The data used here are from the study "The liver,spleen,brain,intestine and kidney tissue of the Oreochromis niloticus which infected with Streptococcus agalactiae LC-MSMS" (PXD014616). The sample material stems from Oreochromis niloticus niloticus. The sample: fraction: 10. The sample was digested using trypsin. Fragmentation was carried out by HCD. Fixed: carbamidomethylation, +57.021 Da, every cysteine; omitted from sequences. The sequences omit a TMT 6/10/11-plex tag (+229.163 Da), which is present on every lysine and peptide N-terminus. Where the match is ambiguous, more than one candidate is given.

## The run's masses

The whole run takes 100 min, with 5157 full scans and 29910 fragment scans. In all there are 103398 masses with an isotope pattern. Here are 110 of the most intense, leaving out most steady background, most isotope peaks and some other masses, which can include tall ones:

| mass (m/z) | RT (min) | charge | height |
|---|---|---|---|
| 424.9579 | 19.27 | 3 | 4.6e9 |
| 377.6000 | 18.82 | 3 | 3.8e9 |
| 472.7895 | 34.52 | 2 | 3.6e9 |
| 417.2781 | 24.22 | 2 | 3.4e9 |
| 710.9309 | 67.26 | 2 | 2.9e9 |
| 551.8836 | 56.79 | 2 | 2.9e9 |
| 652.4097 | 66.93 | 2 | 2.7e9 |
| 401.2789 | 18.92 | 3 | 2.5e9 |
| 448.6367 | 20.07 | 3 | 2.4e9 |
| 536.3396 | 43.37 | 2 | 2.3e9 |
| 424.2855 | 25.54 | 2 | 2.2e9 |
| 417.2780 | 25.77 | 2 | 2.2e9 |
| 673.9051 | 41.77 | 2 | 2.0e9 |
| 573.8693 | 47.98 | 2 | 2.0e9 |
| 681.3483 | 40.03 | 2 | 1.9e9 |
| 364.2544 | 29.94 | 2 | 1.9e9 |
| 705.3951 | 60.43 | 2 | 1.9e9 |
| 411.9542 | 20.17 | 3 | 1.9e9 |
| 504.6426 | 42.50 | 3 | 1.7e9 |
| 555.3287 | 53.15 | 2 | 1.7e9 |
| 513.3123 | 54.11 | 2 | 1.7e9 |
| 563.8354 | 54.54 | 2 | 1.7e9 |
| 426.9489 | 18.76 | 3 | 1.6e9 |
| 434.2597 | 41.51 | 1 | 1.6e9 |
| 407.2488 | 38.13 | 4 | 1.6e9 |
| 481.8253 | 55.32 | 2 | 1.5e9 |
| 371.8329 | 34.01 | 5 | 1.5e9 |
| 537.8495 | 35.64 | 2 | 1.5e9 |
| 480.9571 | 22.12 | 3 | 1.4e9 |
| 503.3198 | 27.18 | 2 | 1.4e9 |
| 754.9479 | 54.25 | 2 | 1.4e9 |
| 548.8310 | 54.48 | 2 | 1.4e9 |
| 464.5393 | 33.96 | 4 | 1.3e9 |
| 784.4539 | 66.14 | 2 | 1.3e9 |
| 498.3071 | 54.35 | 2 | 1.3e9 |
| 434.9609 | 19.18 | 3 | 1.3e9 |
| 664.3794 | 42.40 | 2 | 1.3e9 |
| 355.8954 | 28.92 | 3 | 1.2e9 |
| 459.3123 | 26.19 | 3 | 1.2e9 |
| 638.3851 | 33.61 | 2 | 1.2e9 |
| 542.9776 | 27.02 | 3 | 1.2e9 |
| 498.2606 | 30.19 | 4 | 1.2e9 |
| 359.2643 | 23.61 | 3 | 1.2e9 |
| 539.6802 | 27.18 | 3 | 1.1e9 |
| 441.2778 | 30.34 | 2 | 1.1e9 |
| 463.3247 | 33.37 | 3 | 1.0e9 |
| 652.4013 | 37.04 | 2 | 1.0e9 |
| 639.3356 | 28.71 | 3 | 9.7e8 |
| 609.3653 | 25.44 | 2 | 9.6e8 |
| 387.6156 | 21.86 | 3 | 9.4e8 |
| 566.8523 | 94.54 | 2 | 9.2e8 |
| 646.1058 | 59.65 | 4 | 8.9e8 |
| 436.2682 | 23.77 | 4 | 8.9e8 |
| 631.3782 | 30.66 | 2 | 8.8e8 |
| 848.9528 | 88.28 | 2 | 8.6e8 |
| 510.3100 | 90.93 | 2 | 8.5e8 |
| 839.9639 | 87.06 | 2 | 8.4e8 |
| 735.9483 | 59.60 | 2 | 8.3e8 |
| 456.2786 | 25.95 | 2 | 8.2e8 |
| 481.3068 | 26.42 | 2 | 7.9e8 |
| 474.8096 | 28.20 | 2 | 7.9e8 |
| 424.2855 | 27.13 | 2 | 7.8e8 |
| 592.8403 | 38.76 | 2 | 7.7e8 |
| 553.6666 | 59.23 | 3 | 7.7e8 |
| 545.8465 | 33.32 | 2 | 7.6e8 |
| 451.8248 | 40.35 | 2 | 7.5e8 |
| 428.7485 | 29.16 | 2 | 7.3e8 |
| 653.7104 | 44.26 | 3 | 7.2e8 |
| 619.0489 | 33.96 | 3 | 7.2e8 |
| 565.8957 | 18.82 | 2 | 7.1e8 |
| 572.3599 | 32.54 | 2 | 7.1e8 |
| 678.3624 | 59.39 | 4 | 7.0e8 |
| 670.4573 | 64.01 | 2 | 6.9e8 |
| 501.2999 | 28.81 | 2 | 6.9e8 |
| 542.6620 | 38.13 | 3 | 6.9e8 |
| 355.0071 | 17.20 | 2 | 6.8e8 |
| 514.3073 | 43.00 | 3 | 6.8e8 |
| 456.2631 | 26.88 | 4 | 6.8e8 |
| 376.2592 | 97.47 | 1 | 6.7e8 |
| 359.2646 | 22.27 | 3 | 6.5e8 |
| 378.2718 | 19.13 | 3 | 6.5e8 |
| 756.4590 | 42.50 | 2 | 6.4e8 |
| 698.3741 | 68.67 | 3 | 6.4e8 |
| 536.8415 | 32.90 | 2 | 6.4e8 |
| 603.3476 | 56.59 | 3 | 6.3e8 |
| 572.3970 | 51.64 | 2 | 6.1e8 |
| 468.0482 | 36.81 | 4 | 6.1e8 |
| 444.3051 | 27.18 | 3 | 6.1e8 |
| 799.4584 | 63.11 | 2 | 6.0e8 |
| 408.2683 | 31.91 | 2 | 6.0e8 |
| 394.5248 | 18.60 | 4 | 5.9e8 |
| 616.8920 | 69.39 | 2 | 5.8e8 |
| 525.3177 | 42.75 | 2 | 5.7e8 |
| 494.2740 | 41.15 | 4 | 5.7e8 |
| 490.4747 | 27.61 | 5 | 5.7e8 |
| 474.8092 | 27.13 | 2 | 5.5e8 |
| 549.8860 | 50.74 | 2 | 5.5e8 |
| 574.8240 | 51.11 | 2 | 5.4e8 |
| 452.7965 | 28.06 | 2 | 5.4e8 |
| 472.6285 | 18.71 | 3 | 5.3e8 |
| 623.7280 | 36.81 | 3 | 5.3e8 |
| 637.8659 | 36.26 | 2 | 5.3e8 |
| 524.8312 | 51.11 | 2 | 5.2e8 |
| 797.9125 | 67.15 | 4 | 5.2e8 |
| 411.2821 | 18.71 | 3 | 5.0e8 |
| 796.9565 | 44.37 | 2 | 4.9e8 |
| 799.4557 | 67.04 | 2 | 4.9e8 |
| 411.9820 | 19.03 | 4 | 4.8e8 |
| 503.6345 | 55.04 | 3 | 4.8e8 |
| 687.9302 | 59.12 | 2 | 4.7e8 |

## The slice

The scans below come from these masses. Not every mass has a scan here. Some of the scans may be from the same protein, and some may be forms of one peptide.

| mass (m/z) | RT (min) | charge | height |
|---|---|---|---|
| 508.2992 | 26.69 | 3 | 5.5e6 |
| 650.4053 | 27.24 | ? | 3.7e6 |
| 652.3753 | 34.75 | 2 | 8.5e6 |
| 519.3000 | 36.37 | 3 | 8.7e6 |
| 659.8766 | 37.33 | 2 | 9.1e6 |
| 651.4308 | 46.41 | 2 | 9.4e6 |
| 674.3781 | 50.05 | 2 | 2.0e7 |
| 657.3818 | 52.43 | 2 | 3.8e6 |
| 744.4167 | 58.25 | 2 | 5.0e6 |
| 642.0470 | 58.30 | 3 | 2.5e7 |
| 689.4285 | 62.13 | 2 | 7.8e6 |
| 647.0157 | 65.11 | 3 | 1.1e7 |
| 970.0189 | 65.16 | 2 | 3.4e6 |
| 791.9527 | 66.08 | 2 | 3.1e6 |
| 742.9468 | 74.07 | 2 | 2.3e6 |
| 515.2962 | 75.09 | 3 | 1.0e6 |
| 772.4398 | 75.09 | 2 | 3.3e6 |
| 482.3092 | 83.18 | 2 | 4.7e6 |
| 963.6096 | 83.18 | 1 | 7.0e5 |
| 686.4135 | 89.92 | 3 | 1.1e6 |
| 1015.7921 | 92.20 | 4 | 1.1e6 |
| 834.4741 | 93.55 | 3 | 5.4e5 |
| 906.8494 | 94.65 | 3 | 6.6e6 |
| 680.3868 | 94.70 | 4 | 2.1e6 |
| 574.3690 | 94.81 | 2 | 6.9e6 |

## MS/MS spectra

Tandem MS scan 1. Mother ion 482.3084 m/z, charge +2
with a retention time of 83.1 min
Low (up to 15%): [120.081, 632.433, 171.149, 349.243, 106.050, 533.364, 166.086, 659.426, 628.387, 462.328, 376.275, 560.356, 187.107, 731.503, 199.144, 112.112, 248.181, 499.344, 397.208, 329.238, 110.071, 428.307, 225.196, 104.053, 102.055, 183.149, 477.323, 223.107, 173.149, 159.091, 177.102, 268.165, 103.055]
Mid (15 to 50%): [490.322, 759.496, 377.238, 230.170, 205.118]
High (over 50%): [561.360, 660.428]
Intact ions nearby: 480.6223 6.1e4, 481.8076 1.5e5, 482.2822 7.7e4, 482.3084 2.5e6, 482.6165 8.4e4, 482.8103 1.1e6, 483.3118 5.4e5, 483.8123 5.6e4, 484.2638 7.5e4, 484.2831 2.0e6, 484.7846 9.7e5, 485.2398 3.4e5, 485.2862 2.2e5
Peak identities: 106.050 [y1 +S], 205.118 [y2 +V], 377.238 [b1 +F], 490.322 [b2 +L], 561.360 [b3 +A], 660.428 [b4 +V], 759.496 [b5 +V], 187.107 [y2-18], 349.243 [a1], 462.328 [a2], 533.364 [a3], 632.433 [a4], 731.503 [a5], 171.149 [int VV-28], 199.144 [int VV], 120.081 [imm F], 230.170 [tag ion]
Possible sequences: {"FLAVVVS": "secure"}
Protein: Hemoglobin subunit epsilon 1 (HBE1, A0A669DNM1) (or a close relative)

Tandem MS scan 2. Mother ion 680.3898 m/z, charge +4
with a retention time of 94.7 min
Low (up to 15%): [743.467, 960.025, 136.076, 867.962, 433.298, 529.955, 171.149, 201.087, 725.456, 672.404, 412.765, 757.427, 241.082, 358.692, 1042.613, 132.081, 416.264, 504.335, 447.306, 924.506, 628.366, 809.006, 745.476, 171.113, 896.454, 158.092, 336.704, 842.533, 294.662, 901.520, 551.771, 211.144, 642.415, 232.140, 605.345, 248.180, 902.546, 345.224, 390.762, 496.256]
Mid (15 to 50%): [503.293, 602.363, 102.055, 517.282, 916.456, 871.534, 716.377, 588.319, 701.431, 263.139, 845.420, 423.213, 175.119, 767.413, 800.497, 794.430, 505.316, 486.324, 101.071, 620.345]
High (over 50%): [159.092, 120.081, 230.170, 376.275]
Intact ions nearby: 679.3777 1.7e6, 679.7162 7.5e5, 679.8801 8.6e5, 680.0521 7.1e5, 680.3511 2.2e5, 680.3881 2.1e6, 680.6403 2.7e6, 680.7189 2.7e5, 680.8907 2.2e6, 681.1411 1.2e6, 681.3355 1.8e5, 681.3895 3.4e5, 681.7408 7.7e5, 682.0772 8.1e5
Peak identities: 175.119 [y1 +R], 232.140 [y2 +G], 345.224 [y3 +L], 416.264 [y4 +A], 503.293 [y5 +S], 602.363 [y6 +V], 701.431 [y7 +V], 800.497 [y8 +V], 871.534 [y9 +A], 809.006 [y13^2], 517.282 [b3 +TAD], 588.319 [b4 +A], 716.377 [b5 +Q], 845.420 [b6 +E], 916.456 [b7 +A], 794.430 [b10^2 +WQK], 867.962 [b11^2 +F], 924.506 [b12^2 +L], 960.025 [b13^2 +A], 158.092 [y1-17], 171.113 [int AV], 201.087 [int EA], 486.324 [int QK], 672.404 [int WQK], 101.071 [imm Q], 102.055 [imm E], 120.081 [imm F], 159.092 [imm W], 230.170 [tag ion]
Possible sequences: {"TADAQEAWQKFLAVVVSALGR": "secure"}
Protein: Hemoglobin subunit epsilon 1 (HBE1, A0A669DNM1) (or a close relative)

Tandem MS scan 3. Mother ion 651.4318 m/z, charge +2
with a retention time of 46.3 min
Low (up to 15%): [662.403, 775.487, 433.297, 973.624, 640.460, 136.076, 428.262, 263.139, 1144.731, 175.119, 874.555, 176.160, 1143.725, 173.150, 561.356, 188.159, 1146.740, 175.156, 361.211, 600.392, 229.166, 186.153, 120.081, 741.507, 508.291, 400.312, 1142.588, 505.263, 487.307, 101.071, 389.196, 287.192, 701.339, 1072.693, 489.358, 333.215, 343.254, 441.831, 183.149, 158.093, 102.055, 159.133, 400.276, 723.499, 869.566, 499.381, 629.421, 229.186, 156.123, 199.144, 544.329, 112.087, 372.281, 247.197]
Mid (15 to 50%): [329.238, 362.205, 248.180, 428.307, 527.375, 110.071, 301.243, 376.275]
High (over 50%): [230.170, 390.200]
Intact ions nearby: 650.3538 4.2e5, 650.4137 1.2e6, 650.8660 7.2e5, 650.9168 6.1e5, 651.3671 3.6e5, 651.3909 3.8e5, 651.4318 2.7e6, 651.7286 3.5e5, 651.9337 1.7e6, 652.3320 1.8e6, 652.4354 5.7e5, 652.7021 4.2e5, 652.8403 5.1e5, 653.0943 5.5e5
Peak identities: 376.275 [y1 +K], 433.297 [y2 +G], 561.356 [y3 +Q], 662.403 [y4 +T], 775.487 [y5 +I], 874.555 [y6 +V], 973.624 [y7 +V], 329.238 [b1 +V], 428.307 [b2 +V], 527.375 [b3 +V], 640.460 [b4 +I], 741.507 [b5 +T], 869.566 [b6 +Q], 544.329 [y3-17], 723.499 [b5-18], 301.243 [a1], 400.312 [a2], 499.381 [a3], 101.071 [imm Q], 230.170 [tag ion]
Possible sequences: {"VVVITQGK": "secure"}
Protein: Adenosine kinase (ADK, A0A669BJD4)

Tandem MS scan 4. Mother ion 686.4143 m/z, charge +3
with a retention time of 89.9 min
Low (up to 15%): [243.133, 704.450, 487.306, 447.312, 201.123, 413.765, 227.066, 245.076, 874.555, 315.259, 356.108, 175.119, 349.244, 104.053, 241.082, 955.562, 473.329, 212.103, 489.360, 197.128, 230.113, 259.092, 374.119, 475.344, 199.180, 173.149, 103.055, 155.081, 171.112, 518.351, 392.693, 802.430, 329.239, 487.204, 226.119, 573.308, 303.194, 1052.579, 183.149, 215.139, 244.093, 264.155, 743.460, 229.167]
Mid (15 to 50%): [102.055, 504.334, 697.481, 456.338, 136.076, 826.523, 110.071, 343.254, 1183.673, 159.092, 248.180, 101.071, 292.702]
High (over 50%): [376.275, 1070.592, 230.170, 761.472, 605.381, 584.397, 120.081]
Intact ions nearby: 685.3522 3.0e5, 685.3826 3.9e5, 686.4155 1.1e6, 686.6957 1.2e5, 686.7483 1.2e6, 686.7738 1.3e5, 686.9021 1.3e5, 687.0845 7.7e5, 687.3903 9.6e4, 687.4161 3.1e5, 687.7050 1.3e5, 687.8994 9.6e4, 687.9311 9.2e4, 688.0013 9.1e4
Peak identities: 376.275 [y1 +K], 504.334 [y2 +Q], 605.381 [y3 +T], 303.194 [y3^2], 704.450 [y4 +V], 761.472 [y5 +G], 874.555 [y6 +I], 343.254 [b1 +I], 456.338 [b2 +I], 584.397 [b3 +Q], 697.481 [b4 +L], 826.523 [b5 +E], 955.562 [b6 +E], 1070.592 [b7 +D], 1183.673 [b8 +L], 487.306 [y2-17], 743.460 [y5-18], 1052.579 [b7-18], 315.259 [a1], 171.112 [int IG], 201.123 [int VT], 212.103 [int TQ-18], 215.139 [int LE-28], 227.066 [int ED-18], 230.113 [int TQ], 241.082 [int EE-18], 243.133 [int LE], 245.076 [int ED], 259.092 [int EE], 356.108 [int EED-18], 374.119 [int EED], 487.204 [int LEED], 101.071 [imm Q], 102.055 [imm E], 230.170 [tag ion]
Possible sequences: {"IIQLEEDLIGVTQK": "secure"}
Protein: Tax1 (human T-cell leukemia virus type I) binding protein 1b (TAX1BP1, I3J4A9)

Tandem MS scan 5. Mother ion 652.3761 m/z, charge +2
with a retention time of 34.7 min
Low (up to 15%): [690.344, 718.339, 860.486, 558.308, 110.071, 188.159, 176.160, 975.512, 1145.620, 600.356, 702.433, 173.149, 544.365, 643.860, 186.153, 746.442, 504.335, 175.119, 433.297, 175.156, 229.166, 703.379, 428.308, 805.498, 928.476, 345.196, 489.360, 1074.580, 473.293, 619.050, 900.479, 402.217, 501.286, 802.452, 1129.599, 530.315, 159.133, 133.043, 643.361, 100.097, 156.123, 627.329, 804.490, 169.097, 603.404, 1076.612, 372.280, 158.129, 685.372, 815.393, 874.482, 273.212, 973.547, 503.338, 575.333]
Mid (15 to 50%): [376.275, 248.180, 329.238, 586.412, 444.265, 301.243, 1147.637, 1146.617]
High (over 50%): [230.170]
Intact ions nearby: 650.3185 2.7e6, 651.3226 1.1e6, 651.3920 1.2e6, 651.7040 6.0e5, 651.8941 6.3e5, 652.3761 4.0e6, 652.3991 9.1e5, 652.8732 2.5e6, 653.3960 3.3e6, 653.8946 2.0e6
Peak identities: 376.275 [y1 +K], 489.360 [y2 +I], 586.412 [y3 +P], 746.442 [y4 +C], 860.486 [y5 +N], 975.512 [y6 +D], 329.238 [b1 +V], 444.265 [b2 +D], 558.308 [b3 +N], 718.339 [b4 +C], 815.393 [b5 +P], 928.476 [b6 +I], 301.243 [a1], 530.315 [a3], 690.344 [a4], 900.479 [a6], 643.860 [precursor-17^2], 133.043 [imm C(cam)], 230.170 [tag ion]
Possible sequences: {"VDNCPIK": "secure"}
Protein: peptidylprolyl isomerase (FKBP2, A0A669B3U5)

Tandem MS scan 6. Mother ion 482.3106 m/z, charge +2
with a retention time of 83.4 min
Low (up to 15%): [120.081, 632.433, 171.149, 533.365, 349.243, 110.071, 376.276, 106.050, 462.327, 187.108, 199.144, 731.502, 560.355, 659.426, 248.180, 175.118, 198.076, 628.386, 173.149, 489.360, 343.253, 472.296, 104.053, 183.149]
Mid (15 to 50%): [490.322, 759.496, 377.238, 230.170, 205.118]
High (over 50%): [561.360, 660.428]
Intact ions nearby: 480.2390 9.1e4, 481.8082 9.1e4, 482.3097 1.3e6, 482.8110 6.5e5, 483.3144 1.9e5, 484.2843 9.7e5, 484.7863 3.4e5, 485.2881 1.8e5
The same precursor as scan 1 and at about the same time. The peaks in common include scan 1's b1, b2, b3, b4, b5, y1 and y2.
Peak identities: 106.050 [y1 +S], 205.118 [y2 +V], 377.238 [b1 +F], 490.322 [b2 +L], 561.360 [b3 +A], 660.428 [b4 +V], 759.496 [b5 +V], 187.108 [y2-18], 349.243 [a1], 462.327 [a2], 533.365 [a3], 632.433 [a4], 731.502 [a5], 171.149 [int VV-28], 199.144 [int VV], 120.081 [imm F], 230.170 [tag ion]
Possible sequences: {"FLAVVVS": "probable"}
Protein: Hemoglobin subunit epsilon 1 (HBE1, A0A669DNM1) (or a close relative)

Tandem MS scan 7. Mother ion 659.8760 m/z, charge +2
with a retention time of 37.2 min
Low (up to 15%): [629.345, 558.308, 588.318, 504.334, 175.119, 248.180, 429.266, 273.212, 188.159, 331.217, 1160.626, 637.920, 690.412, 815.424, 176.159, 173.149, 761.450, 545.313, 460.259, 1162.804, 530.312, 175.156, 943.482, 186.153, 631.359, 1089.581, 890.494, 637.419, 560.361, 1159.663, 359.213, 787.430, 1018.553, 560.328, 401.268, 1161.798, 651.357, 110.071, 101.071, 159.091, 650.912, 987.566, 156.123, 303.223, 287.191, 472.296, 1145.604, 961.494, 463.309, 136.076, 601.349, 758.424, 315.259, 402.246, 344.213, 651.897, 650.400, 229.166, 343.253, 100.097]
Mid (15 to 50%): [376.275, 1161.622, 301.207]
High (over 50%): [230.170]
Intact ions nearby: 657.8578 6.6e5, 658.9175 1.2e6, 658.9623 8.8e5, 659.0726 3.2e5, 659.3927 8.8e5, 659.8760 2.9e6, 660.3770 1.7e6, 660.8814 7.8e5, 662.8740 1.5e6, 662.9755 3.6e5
Peak identities: 376.275 [y1 +K], 504.334 [y2 +Q], 690.412 [y3 +W], 761.450 [y4 +A], 890.494 [y5 +E], 1018.553 [y6 +Q], 301.207 [b1 +A], 429.266 [b2 +Q], 558.308 [b3 +E], 629.345 [b4 +A], 815.424 [b5 +W], 943.482 [b6 +Q], 273.212 [a1], 401.268 [a2], 530.312 [a3], 601.349 [a4], 787.430 [a5], 101.071 [imm Q], 159.091 [imm W], 230.170 [tag ion]
Possible sequences: {"AQEAWQK": "secure"}
Protein: Hemoglobin subunit epsilon 1 (HBE1, A0A669DNM1) (or a close relative)

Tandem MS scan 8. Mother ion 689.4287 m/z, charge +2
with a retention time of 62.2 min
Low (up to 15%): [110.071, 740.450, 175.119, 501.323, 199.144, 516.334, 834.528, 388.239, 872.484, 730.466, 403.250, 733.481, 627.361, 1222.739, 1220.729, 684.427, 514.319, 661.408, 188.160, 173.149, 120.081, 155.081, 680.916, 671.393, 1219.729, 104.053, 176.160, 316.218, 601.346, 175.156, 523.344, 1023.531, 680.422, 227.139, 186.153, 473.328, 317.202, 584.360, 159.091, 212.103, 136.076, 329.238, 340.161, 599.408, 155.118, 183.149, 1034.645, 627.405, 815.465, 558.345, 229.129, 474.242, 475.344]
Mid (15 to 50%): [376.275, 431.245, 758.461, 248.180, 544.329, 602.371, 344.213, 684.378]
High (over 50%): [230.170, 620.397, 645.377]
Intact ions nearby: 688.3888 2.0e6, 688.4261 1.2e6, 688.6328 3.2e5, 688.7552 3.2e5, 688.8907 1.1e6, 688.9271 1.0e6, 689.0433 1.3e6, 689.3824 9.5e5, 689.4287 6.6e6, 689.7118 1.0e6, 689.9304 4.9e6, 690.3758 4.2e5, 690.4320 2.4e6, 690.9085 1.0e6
Peak identities: 376.275 [y1 +K], 523.344 [y2 +F], 620.397 [y3 +P], 733.481 [y4 +I], 834.528 [y5 +T], 1034.645 [y7 +SI], 344.213 [b1 +N], 431.245 [b2 +S], 544.329 [b3 +I], 645.377 [b4 +T], 758.461 [b5 +I], 627.361 [b4-18], 740.450 [b5-18], 316.218 [a1], 403.250 [a2], 516.334 [a3], 730.466 [a5], 680.422 [precursor-18^2], 680.916 [precursor-17^2], 120.081 [imm F], 230.170 [tag ion]
Possible sequences: {"NSITIPFK": "secure"}
Protein: Purine rich element binding protein B (PURB, I3KYL7)

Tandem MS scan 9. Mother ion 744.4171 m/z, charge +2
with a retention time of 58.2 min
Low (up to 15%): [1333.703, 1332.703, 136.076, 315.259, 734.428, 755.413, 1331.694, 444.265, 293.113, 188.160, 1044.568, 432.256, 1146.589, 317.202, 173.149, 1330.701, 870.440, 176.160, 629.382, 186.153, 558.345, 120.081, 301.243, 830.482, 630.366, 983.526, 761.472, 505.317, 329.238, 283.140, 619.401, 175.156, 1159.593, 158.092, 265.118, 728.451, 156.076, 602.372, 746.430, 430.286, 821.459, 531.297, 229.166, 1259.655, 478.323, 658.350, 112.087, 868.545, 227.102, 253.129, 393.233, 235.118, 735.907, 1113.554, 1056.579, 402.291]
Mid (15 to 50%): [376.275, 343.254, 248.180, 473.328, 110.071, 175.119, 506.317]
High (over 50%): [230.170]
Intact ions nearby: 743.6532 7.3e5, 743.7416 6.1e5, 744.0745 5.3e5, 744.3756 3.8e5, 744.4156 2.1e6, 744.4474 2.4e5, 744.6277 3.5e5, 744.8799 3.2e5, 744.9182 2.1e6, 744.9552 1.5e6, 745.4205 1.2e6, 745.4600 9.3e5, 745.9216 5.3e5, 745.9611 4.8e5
Peak identities: 175.119 [y1 +R], 432.256 [y4 +LGS], 658.350 [y6 +PE], 1044.568 [y10], 1159.593 [y11 +D], 329.238 [b1 +V], 444.265 [b2 +D], 531.297 [b3 +S], 630.366 [b4 +V], 830.482 [b6 +LS], 1056.579 [b8 +PE], 158.092 [y1-17], 301.243 [a1], 602.372 [a4], 735.907 [precursor-17^2], 112.087 [imm R-17], 230.170 [tag ion]
Possible sequences: {"VDSVLSPELGSR": "probable"}
Protein: CCAAT enhancer binding protein beta (CEBPB, I3KZ92)

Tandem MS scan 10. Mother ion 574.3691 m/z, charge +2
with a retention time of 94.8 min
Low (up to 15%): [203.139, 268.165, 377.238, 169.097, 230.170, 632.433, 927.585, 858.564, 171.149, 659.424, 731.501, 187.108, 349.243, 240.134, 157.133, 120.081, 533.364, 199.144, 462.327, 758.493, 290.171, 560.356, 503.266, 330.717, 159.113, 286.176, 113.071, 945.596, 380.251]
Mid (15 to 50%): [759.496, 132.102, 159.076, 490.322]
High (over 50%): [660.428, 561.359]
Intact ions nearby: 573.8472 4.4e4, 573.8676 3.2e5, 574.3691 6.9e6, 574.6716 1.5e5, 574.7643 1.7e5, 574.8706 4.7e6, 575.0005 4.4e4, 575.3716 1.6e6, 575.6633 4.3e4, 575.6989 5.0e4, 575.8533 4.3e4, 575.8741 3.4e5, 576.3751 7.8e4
Against scan 6, this peptide measures about 184.12 Da heavier. Recurring here: scan 6's b1, b2, b3, b4 and b5. Moved by the same mass: that scan's y1 to 290.171 (y3 here).
Peak identities: 132.102 [y1 +L], 203.139 [y2 +A], 290.171 [y3 +S], 377.238 [b1 +F], 490.322 [b2 +L], 561.359 [b3 +A], 660.428 [b4 +V], 759.496 [b5 +V], 858.564 [b6 +V], 945.596 [b7 +S], 927.585 [b7-18], 349.243 [a1], 462.327 [a2], 533.364 [a3], 632.433 [a4], 731.501 [a5], 159.076 [int SA], 159.113 [int VS-28], 169.097 [int VS-18], 171.149 [int VV-28], 187.108 [int VS], 199.144 [int VV], 268.165 [int VVS-18], 286.176 [int VVS], 120.081 [imm F], 230.170 [tag ion]
Possible sequences: {"FLAVVVSAL": "secure"}
Protein: Hemoglobin subunit epsilon 1 (HBE1, A0A669DNM1) (or a close relative)

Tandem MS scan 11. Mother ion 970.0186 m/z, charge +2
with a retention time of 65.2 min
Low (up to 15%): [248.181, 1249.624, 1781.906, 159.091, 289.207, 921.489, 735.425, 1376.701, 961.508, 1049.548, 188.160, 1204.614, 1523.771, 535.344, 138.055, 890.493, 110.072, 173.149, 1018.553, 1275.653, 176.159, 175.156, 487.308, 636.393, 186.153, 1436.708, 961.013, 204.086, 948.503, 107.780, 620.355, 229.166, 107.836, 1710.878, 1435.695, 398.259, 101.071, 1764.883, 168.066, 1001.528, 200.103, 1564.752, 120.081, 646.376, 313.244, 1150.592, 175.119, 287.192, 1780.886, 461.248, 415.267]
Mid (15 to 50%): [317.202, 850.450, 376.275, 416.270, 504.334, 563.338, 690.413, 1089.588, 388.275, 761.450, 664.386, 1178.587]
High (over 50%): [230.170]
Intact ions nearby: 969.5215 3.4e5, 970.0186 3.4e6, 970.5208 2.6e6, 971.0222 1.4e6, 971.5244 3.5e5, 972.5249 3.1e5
Relative to scan 7, this peptide measures about 620.29 Da heavier. Recurring here: that scan's y1, y2, y3, y4, y5 and y6. Moved by the same mass: that scan's b1 to 921.489 (b7 here), b2 to 1049.548 (b8 here), b3 to 1178.587 (b9 here), b4 to 1249.624 (b10 here), b5 to 1435.695 (b11 here).
Peak identities: 376.275 [y1 +K], 504.334 [y2 +Q], 690.413 [y3 +W], 761.450 [y4 +A], 890.493 [y5 +E], 1018.553 [y6 +Q], 1089.588 [y7 +A], 1204.614 [y8 +D], 1275.653 [y9 +A], 1376.701 [y10 +T], 1523.771 [y11 +F], 317.202 [b1 +S], 416.270 [b2 +V], 563.338 [b3 +F], 664.386 [b4 +T], 735.425 [b5 +A], 850.450 [b6 +D], 921.489 [b7 +A], 1049.548 [b8 +Q], 1178.587 [b9 +E], 1249.624 [b10 +A], 1435.695 [b11 +W], 487.308 [y2-17], 1001.528 [y6-17], 398.259 [b2-18], 646.376 [b4-18], 289.207 [a1], 388.275 [a2], 535.344 [a3], 636.393 [a4], 1150.592 [a9], 961.013 [precursor-18^2], 961.508 [precursor-17^2], 200.103 [int AQ], 101.071 [imm Q], 120.081 [imm F], 159.091 [imm W], 230.170 [tag ion], 1436.708 [b11+i]
Possible sequences: {"SVFTADAQEAWQK": "secure"}
Protein: Hemoglobin subunit epsilon 1 (HBE1, A0A669DNM1) (or a close relative)

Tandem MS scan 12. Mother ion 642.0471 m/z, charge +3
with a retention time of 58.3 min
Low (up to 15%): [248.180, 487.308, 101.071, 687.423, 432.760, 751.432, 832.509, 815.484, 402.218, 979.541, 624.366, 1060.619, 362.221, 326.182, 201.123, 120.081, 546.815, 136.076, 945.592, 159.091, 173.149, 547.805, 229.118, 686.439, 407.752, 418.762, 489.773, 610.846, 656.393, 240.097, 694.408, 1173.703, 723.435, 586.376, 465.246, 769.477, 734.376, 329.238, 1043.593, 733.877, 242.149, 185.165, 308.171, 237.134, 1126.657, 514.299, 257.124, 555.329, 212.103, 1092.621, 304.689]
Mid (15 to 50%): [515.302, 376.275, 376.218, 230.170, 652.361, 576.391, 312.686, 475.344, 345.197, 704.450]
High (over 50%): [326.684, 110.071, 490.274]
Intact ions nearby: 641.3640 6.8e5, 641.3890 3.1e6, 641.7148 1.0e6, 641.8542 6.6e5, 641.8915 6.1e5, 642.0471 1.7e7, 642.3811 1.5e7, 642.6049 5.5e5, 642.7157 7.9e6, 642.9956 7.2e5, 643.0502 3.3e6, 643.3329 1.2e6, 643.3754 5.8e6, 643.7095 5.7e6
Peak identities: none made
Possible sequences: no peptide assigned

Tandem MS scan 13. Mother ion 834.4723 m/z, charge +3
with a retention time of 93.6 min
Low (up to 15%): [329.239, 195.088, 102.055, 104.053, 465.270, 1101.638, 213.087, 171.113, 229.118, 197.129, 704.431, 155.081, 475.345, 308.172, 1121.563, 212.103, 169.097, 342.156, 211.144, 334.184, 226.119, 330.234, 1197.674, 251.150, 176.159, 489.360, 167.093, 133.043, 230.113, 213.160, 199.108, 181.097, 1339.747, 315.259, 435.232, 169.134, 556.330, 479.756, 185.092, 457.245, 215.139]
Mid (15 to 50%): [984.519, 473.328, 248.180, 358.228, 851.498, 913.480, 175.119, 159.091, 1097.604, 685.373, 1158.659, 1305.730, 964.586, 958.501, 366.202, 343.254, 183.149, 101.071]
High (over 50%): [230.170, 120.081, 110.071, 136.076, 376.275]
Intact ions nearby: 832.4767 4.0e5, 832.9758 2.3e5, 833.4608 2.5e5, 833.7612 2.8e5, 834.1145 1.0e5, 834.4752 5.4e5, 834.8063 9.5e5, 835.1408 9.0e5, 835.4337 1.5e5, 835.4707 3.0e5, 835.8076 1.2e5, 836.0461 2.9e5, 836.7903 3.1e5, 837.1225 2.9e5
Peak identities: 175.119 [y1 +R], 704.431 [y6], 851.498 [y7 +F], 964.586 [y8 +L], 1101.638 [y9 +H], 1158.659 [y10 +G], 1305.730 [y11 +F], 358.228 [b1 +Q], 556.330 [b3 +PT], 685.373 [b4 +E], 913.480 [b6 +LD], 984.519 [b7 +A], 1097.604 [b8 +L], 330.234 [a1], 167.093 [int GH-28], 171.113 [int PT-28], 181.097 [int PT-18], 195.088 [int GH], 197.129 [int TI-18], 199.108 [int PT], 213.160 [int LV], 215.139 [int TI], 229.118 [int LD], 251.150 [int HL], 308.172 [int GHL], 342.156 [int FGH], 101.071 [imm Q], 102.055 [imm E], 110.071 [imm H], 120.081 [imm F], 230.170 [tag ion]
Possible sequences: {"QPTELDALVFGHLFTILTTR": "secure"}
Protein: Metaxin-2 (MTX2, I3IYJ2)

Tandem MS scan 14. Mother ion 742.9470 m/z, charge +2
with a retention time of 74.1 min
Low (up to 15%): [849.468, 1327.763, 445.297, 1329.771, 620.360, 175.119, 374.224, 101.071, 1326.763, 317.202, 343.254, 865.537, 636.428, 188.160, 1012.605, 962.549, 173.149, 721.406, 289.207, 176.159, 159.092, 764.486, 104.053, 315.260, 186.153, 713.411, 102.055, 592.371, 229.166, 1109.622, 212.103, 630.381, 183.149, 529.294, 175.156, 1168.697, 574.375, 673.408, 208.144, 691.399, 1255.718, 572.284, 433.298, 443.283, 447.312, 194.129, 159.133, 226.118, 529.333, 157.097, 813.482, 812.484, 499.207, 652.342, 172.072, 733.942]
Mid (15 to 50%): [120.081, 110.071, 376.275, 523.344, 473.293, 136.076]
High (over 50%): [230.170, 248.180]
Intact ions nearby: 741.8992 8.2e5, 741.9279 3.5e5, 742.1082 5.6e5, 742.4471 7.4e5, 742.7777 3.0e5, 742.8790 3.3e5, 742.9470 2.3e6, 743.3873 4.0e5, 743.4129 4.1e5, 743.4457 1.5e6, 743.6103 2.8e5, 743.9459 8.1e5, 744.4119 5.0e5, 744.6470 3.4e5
Peak identities: 376.275 [y1 +K], 636.428 [y3 +FI], 764.486 [y4 +Q], 865.537 [y5 +T], 620.360 [b3 +YLN], 721.406 [b4 +T], 849.468 [b5 +Q], 1109.622 [b7 +FI], 962.549 [y6-17], 592.371 [a3], 733.942 [precursor-18^2], 101.071 [imm Q], 120.081 [imm F], 136.076 [imm Y], 230.170 [tag ion]
Possible sequences: {"YLNTQFIK": "outside chance"}
Protein: Cullin-2 (CUL2, I3J6W4), if the peptide is right

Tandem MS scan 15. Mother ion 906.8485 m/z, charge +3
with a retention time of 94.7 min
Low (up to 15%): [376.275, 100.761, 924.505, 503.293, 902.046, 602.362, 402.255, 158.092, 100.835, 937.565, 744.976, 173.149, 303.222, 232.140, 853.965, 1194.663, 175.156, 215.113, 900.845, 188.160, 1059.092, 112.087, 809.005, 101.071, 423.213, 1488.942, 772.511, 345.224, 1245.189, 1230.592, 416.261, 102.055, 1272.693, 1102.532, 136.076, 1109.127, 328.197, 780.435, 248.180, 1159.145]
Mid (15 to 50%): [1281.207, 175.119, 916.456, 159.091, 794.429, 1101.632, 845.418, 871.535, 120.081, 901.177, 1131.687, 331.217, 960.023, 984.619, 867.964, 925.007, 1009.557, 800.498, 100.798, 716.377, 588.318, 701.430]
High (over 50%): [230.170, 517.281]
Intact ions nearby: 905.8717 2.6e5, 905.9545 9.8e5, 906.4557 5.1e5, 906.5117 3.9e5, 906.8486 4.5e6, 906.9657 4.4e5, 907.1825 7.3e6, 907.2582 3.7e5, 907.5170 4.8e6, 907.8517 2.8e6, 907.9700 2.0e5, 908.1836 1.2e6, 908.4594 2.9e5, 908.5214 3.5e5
Same neutral mass as scan 2, at another charge and at about the same time. Recurring here: that scan's y3, y4, y5, y6, y7, y8, y9 and y13^2.
Peak identities: 175.119 [y1 +R], 232.140 [y2 +G], 345.224 [y3 +L], 416.261 [y4 +A], 503.293 [y5 +S], 602.362 [y6 +V], 701.430 [y7 +V], 800.498 [y8 +V], 871.535 [y9 +A], 984.619 [y10 +L], 1131.687 [y11 +F], 1488.942 [y12 +K], 744.976 [y12^2], 809.005 [y13^2 +Q], 902.046 [y14^2 +W], 937.565 [y15^2 +A], 1101.632 [y18^2 +AQE], 1159.145 [y19^2 +D], 1194.663 [y20^2 +A], 331.217 [b1 +T], 402.255 [b2 +A], 517.281 [b3 +D], 588.318 [b4 +A], 716.377 [b5 +Q], 845.418 [b6 +E], 916.456 [b7 +A], 1102.532 [b8 +W], 1230.592 [b9 +Q], 794.429 [b10^2 +K], 867.964 [b11^2 +F], 924.505 [b12^2 +L], 960.023 [b13^2 +A], 1009.557 [b14^2 +V], 1059.092 [b15^2 +V], 158.092 [y1-17], 215.113 [y2-17], 328.197 [y3-17], 303.222 [a1], 900.845 [precursor-18^3], 901.177 [precursor-17^3], 101.071 [imm Q], 102.055 [imm E], 112.087 [imm R-17], 120.081 [imm F], 159.091 [imm W], 230.170 [tag ion], 925.007 [b12^2+i]
Possible sequences: {"TADAQEAWQKFLAVVVSALGR": "secure"}
Protein: Hemoglobin subunit epsilon 1 (HBE1, A0A669DNM1) (or a close relative)

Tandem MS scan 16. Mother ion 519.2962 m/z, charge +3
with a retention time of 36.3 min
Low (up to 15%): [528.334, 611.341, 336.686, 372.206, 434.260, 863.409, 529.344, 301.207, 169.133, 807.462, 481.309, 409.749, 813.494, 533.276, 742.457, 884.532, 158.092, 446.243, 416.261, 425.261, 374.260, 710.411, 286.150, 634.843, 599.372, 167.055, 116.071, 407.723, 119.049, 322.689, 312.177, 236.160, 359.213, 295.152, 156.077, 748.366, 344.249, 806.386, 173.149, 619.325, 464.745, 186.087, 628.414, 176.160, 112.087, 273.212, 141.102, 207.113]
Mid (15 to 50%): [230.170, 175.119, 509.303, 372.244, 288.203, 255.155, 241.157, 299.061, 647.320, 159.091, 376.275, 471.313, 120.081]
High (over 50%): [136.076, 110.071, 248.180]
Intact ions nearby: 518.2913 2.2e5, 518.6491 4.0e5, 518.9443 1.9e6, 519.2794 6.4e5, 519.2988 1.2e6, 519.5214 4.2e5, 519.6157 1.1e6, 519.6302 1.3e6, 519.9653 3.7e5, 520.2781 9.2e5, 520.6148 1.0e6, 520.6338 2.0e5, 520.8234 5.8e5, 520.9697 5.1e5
Peak identities: 175.119 [y1 +R], 416.261 [y3 +IQ], 529.344 [y4 +I], 628.414 [y5 +V], 742.457 [y6 +N], 813.494 [y7 +A], 884.532 [y8 +A], 301.207 [b1 +A], 372.244 [b2 +A], 509.303 [b3 +H], 255.155 [b3^2], 336.686 [b4^2 +Y], 372.206 [b5^2 +A], 407.723 [b6^2 +A], 464.745 [b7^2 +N], 158.092 [y1-17], 286.150 [y2-17], 434.260 [y8-17^2], 273.212 [a1], 344.249 [a2], 481.309 [a3], 186.087 [int AN], 110.071 [imm H], 112.087 [imm R-17], 136.076 [imm Y], 230.170 [tag ion]
Possible sequences: {"AAHYAANVIIQR": "probable"}
Protein: Adenosine kinase (ADK, A0A669BJD4)

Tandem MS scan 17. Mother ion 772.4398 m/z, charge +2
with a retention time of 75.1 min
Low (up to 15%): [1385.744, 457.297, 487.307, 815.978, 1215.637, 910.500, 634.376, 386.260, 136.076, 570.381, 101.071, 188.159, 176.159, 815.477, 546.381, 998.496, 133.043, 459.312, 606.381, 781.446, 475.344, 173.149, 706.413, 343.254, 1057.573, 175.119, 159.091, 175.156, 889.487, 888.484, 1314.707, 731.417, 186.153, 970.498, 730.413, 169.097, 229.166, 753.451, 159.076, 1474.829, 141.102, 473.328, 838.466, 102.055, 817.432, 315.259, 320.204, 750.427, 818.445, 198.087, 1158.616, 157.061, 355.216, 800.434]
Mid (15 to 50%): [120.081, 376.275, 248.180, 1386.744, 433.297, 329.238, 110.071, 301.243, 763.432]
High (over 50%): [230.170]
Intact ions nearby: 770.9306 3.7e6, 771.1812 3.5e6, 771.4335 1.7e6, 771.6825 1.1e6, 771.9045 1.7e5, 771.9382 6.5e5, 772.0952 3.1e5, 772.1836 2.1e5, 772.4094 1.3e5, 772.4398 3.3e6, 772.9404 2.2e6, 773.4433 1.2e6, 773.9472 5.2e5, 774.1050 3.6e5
Peak identities: 376.275 [y1 +K], 433.297 [y2 +G], 546.381 [y3 +I], 706.413 [y4 +C], 763.432 [y5 +G], 910.500 [y6 +F], 1057.573 [y7 +F], 1158.616 [y8 +T], 1215.637 [y9 +G], 329.238 [b1 +V], 386.260 [b2 +G], 487.307 [b3 +T], 634.376 [b4 +F], 781.446 [b5 +F], 838.466 [b6 +G], 998.496 [b7 +C], 301.243 [a1], 459.312 [a3], 606.381 [a4], 753.451 [a5], 970.498 [a7], 120.081 [imm F], 133.043 [imm C(cam)], 230.170 [tag ion]
Possible sequences: {"VGTFFGCIGK": "secure"}
Protein: Adenosine kinase (ADK, A0A669BJD4)

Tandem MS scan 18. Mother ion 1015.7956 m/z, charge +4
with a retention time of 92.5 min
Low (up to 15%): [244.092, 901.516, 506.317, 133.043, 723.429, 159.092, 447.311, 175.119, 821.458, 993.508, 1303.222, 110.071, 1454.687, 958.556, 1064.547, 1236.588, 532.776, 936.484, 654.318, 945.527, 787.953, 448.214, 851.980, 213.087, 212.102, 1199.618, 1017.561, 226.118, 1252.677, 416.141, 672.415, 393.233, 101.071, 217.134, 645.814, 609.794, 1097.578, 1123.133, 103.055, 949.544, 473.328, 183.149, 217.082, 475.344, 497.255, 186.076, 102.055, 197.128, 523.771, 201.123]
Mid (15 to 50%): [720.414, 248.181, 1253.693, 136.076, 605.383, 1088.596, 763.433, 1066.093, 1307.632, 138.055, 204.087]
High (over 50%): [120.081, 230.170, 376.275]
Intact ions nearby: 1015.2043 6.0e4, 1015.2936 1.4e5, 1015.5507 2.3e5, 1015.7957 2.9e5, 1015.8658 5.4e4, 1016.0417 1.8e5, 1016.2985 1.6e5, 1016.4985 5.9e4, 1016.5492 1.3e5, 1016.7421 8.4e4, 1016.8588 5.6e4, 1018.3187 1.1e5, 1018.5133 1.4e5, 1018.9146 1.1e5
Peak identities: 376.275 [y1 +K], 475.344 [y2 +V], 763.433 [y4 +QC], 1088.596 [y7 +PLD], 723.429 [y8^2 +K], 787.953 [y9^2 +E], 851.980 [y10^2 +Q], 901.516 [y11^2 +V], 1066.093 [y14^2 +SEL], 393.233 [b1 +Y], 506.317 [b2 +I], 605.383 [b3 +V], 720.414 [b4 +D], 821.458 [b5 +T], 936.484 [b6 +N(deam)], 993.508 [b7 +G], 1064.547 [b8 +A], 1236.588 [b10 +GD], 1307.632 [b11 +A], 1454.687 [b12 +F], 949.544 [y12-17^2], 201.123 [int LS], 217.082 [int DT], 244.092 [int DQ], 101.071 [imm Q], 102.055 [imm E], 120.081 [imm F], 133.043 [imm C(cam)], 136.076 [imm Y], 230.170 [tag ion]
Possible sequences: {"YIVDTN(deam)GAGDAFVGGFLSELVQEKPLDQCVK via the M+2 peak": "probable"}
Protein: Adenosine kinase (ADK, A0A669BJD4)

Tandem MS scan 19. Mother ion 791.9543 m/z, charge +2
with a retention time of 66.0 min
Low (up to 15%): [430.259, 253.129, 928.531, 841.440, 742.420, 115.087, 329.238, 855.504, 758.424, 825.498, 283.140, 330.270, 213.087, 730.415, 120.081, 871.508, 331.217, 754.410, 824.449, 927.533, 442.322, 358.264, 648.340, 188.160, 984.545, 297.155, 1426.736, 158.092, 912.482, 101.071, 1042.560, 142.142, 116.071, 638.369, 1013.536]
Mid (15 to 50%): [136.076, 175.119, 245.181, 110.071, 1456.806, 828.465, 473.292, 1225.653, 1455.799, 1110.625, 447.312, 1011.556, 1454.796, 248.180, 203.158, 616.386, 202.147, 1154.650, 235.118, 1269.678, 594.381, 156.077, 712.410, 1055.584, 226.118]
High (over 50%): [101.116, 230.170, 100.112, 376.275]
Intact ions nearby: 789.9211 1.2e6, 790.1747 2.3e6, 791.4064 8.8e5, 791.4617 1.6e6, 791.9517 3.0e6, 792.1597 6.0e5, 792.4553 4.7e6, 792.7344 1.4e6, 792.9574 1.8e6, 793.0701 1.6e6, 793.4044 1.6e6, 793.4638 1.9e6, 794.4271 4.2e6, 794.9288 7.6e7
Peak identities: none made
Possible sequences: no confident match

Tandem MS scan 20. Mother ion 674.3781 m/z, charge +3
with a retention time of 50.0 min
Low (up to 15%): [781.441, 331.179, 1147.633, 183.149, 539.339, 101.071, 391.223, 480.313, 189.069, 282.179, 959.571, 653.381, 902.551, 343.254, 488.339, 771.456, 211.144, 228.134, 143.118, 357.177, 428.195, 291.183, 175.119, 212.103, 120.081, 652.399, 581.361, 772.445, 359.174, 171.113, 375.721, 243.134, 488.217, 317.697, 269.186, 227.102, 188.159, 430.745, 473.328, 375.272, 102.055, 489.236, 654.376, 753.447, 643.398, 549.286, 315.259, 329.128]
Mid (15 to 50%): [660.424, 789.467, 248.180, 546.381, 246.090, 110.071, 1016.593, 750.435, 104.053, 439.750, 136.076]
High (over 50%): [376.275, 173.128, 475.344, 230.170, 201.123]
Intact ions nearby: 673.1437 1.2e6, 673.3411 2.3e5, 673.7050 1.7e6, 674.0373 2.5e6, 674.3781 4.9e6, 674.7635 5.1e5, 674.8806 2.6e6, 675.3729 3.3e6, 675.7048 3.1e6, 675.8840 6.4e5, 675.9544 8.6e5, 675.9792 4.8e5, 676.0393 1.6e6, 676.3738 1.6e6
Peak identities: 376.275 [y1 +K], 539.339 [y2 +Y], 653.381 [y3 +N], 750.435 [y4 +P], 375.721 [y4^2], 343.254 [b1 +L], 480.313 [b2 +H], 581.361 [b3 +T], 291.183 [b3^2], 652.399 [b4 +A], 781.441 [b5 +E], 391.223 [b5^2], 439.750 [b6^2 +P], 282.179 [b3-18^2], 317.697 [b4-18^2], 430.745 [b6-18^2], 315.259 [a1], 753.447 [a5], 489.236 [int PLYD], 102.055 [imm E], 110.071 [imm H], 136.076 [imm Y], 230.170 [tag ion]
Possible sequences: {"LHTAEPLYDPNYK via the M+2 peak": "probable"}
Protein: Transmembrane protein 43 (TMEM43, A0A669E366)

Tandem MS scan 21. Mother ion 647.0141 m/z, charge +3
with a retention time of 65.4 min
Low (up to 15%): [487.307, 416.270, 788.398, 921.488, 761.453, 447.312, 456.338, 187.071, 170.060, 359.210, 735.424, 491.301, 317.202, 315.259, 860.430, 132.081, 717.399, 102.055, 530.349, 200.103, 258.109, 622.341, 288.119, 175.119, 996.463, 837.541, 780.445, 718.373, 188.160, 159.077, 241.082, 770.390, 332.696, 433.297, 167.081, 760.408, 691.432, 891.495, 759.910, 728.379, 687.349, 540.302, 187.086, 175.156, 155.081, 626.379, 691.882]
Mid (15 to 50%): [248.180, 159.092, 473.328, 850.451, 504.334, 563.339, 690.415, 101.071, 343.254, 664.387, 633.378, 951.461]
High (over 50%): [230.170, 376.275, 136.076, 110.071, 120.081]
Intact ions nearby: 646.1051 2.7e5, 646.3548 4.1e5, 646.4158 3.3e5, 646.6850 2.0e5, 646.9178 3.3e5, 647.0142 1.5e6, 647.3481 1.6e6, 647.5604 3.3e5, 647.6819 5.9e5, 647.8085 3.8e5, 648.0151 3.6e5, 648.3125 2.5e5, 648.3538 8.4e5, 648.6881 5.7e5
The same neutral mass as scan 11, at another charge and at about the same time. The peaks in common include that scan's b4, b5, b6, b7, y1, y2, y3 and y4.
Peak identities: 376.275 [y1 +K], 504.334 [y2 +Q], 690.415 [y3 +W], 761.453 [y4 +A], 317.202 [b1 +S], 416.270 [b2 +V], 563.339 [b3 +F], 664.387 [b4 +T], 735.424 [b5 +A], 850.451 [b6 +D], 921.488 [b7 +A], 487.307 [y2-17], 258.109 [int ADA], 288.119 [int TAD], 101.071 [imm Q], 102.055 [imm E], 120.081 [imm F], 159.092 [imm W], 230.170 [tag ion]
Possible sequences: {"SVFTADAQEAWQK": "secure"}
Protein: Hemoglobin subunit epsilon 1 (HBE1, A0A669DNM1) (or a close relative)

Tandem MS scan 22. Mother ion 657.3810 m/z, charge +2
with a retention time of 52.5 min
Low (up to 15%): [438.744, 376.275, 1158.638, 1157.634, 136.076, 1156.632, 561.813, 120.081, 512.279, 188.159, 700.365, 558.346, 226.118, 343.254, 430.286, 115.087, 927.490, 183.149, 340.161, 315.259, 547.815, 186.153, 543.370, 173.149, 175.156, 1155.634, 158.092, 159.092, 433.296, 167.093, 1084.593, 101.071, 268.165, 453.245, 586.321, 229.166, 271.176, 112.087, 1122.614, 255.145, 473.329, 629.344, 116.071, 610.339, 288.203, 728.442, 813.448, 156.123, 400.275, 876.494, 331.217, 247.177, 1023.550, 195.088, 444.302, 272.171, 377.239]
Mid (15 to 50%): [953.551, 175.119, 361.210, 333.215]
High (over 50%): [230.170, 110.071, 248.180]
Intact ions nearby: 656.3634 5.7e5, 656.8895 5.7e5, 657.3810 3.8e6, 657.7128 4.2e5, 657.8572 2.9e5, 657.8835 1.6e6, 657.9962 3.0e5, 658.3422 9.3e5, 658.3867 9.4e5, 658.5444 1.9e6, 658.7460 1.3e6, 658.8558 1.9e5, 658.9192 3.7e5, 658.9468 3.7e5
Peak identities: 175.119 [y1 +R], 288.203 [y2 +L], 728.442 [y6], 953.551 [y8 +PQ], 361.210 [b1 +M], 586.321 [b3 +PQ], 700.365 [b4 +N], 813.448 [b5 +I], 927.490 [b6 +N], 158.092 [y1-17], 271.176 [y2-17], 1122.614 [b8-17], 333.215 [a1], 340.161 [int PQN], 453.245 [int PQNI], 101.071 [imm Q], 112.087 [imm R-17], 230.170 [tag ion]
Possible sequences: {"MPQNINVLR": "secure"}
Protein: Ig-like domain-containing protein (A0A669DDC0)

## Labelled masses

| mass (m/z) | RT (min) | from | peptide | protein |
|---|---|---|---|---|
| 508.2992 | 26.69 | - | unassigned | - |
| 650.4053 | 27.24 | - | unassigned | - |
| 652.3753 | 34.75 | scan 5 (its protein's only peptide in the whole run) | VDNCPIK | FKBP2 (rests on one peptide) |
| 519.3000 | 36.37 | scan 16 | AAHYAANVIIQR | ADK |
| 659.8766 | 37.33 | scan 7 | AQEAWQK | HBE1 (or a close relative) |
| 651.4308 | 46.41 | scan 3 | VVVITQGK | ADK |
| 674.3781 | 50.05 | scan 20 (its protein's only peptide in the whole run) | LHTAEPLYDPNYK via the M+2 peak | TMEM43 (rests on one peptide) |
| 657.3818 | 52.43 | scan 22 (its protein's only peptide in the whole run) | MPQNINVLR | Ig-like domain-containing protein (A0A669DDC0) (rests on one peptide) |
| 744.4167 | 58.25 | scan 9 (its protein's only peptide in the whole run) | VDSVLSPELGSR | CEBPB (rests on one peptide) |
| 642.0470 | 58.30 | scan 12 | unassigned | - |
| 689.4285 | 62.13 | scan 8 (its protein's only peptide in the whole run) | NSITIPFK | PURB (rests on one peptide) |
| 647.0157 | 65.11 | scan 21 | SVFTADAQEAWQK | HBE1 (or a close relative) |
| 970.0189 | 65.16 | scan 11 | SVFTADAQEAWQK | HBE1 (or a close relative) |
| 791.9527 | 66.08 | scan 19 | unassigned | - |
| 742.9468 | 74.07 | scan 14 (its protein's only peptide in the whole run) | YLNTQFIK (only a guess) | CUL2, if the peptide is right (rests on one peptide) |
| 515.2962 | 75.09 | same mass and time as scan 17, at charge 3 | VGTFFGCIGK | ADK |
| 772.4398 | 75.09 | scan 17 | VGTFFGCIGK | ADK |
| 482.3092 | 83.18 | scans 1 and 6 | FLAVVVS | HBE1 (or a close relative) |
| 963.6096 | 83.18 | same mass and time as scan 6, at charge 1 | FLAVVVS | HBE1 (or a close relative) |
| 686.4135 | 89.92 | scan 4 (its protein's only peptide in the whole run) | IIQLEEDLIGVTQK | TAX1BP1 (rests on one peptide) |
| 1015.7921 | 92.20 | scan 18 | YIVDTN(deam)GAGDAFVGGFLSELVQEKPLDQCVK via the M+2 peak | ADK |
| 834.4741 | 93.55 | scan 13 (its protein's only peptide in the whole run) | QPTELDALVFGHLFTILTTR | MTX2 (rests on one peptide) |
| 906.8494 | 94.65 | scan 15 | TADAQEAWQKFLAVVVSALGR | HBE1 (or a close relative) |
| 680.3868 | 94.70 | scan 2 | TADAQEAWQKFLAVVVSALGR | HBE1 (or a close relative) |
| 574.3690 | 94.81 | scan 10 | FLAVVVSAL | HBE1 (or a close relative) |

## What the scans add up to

- Scans 1, 2, 6, 7, 10, 11, 15 and 21: 5 peptides of Hemoglobin subunit epsilon 1 (HBE1, A0A669DNM1). These scans cover residues 122-145 of its 148 residues.
- Scans 3, 16, 17 and 18: 4 peptides of Adenosine kinase (ADK, A0A669BJD4). These scans cover residues 119-128, 297-304 and 320-362 of its 374 residues.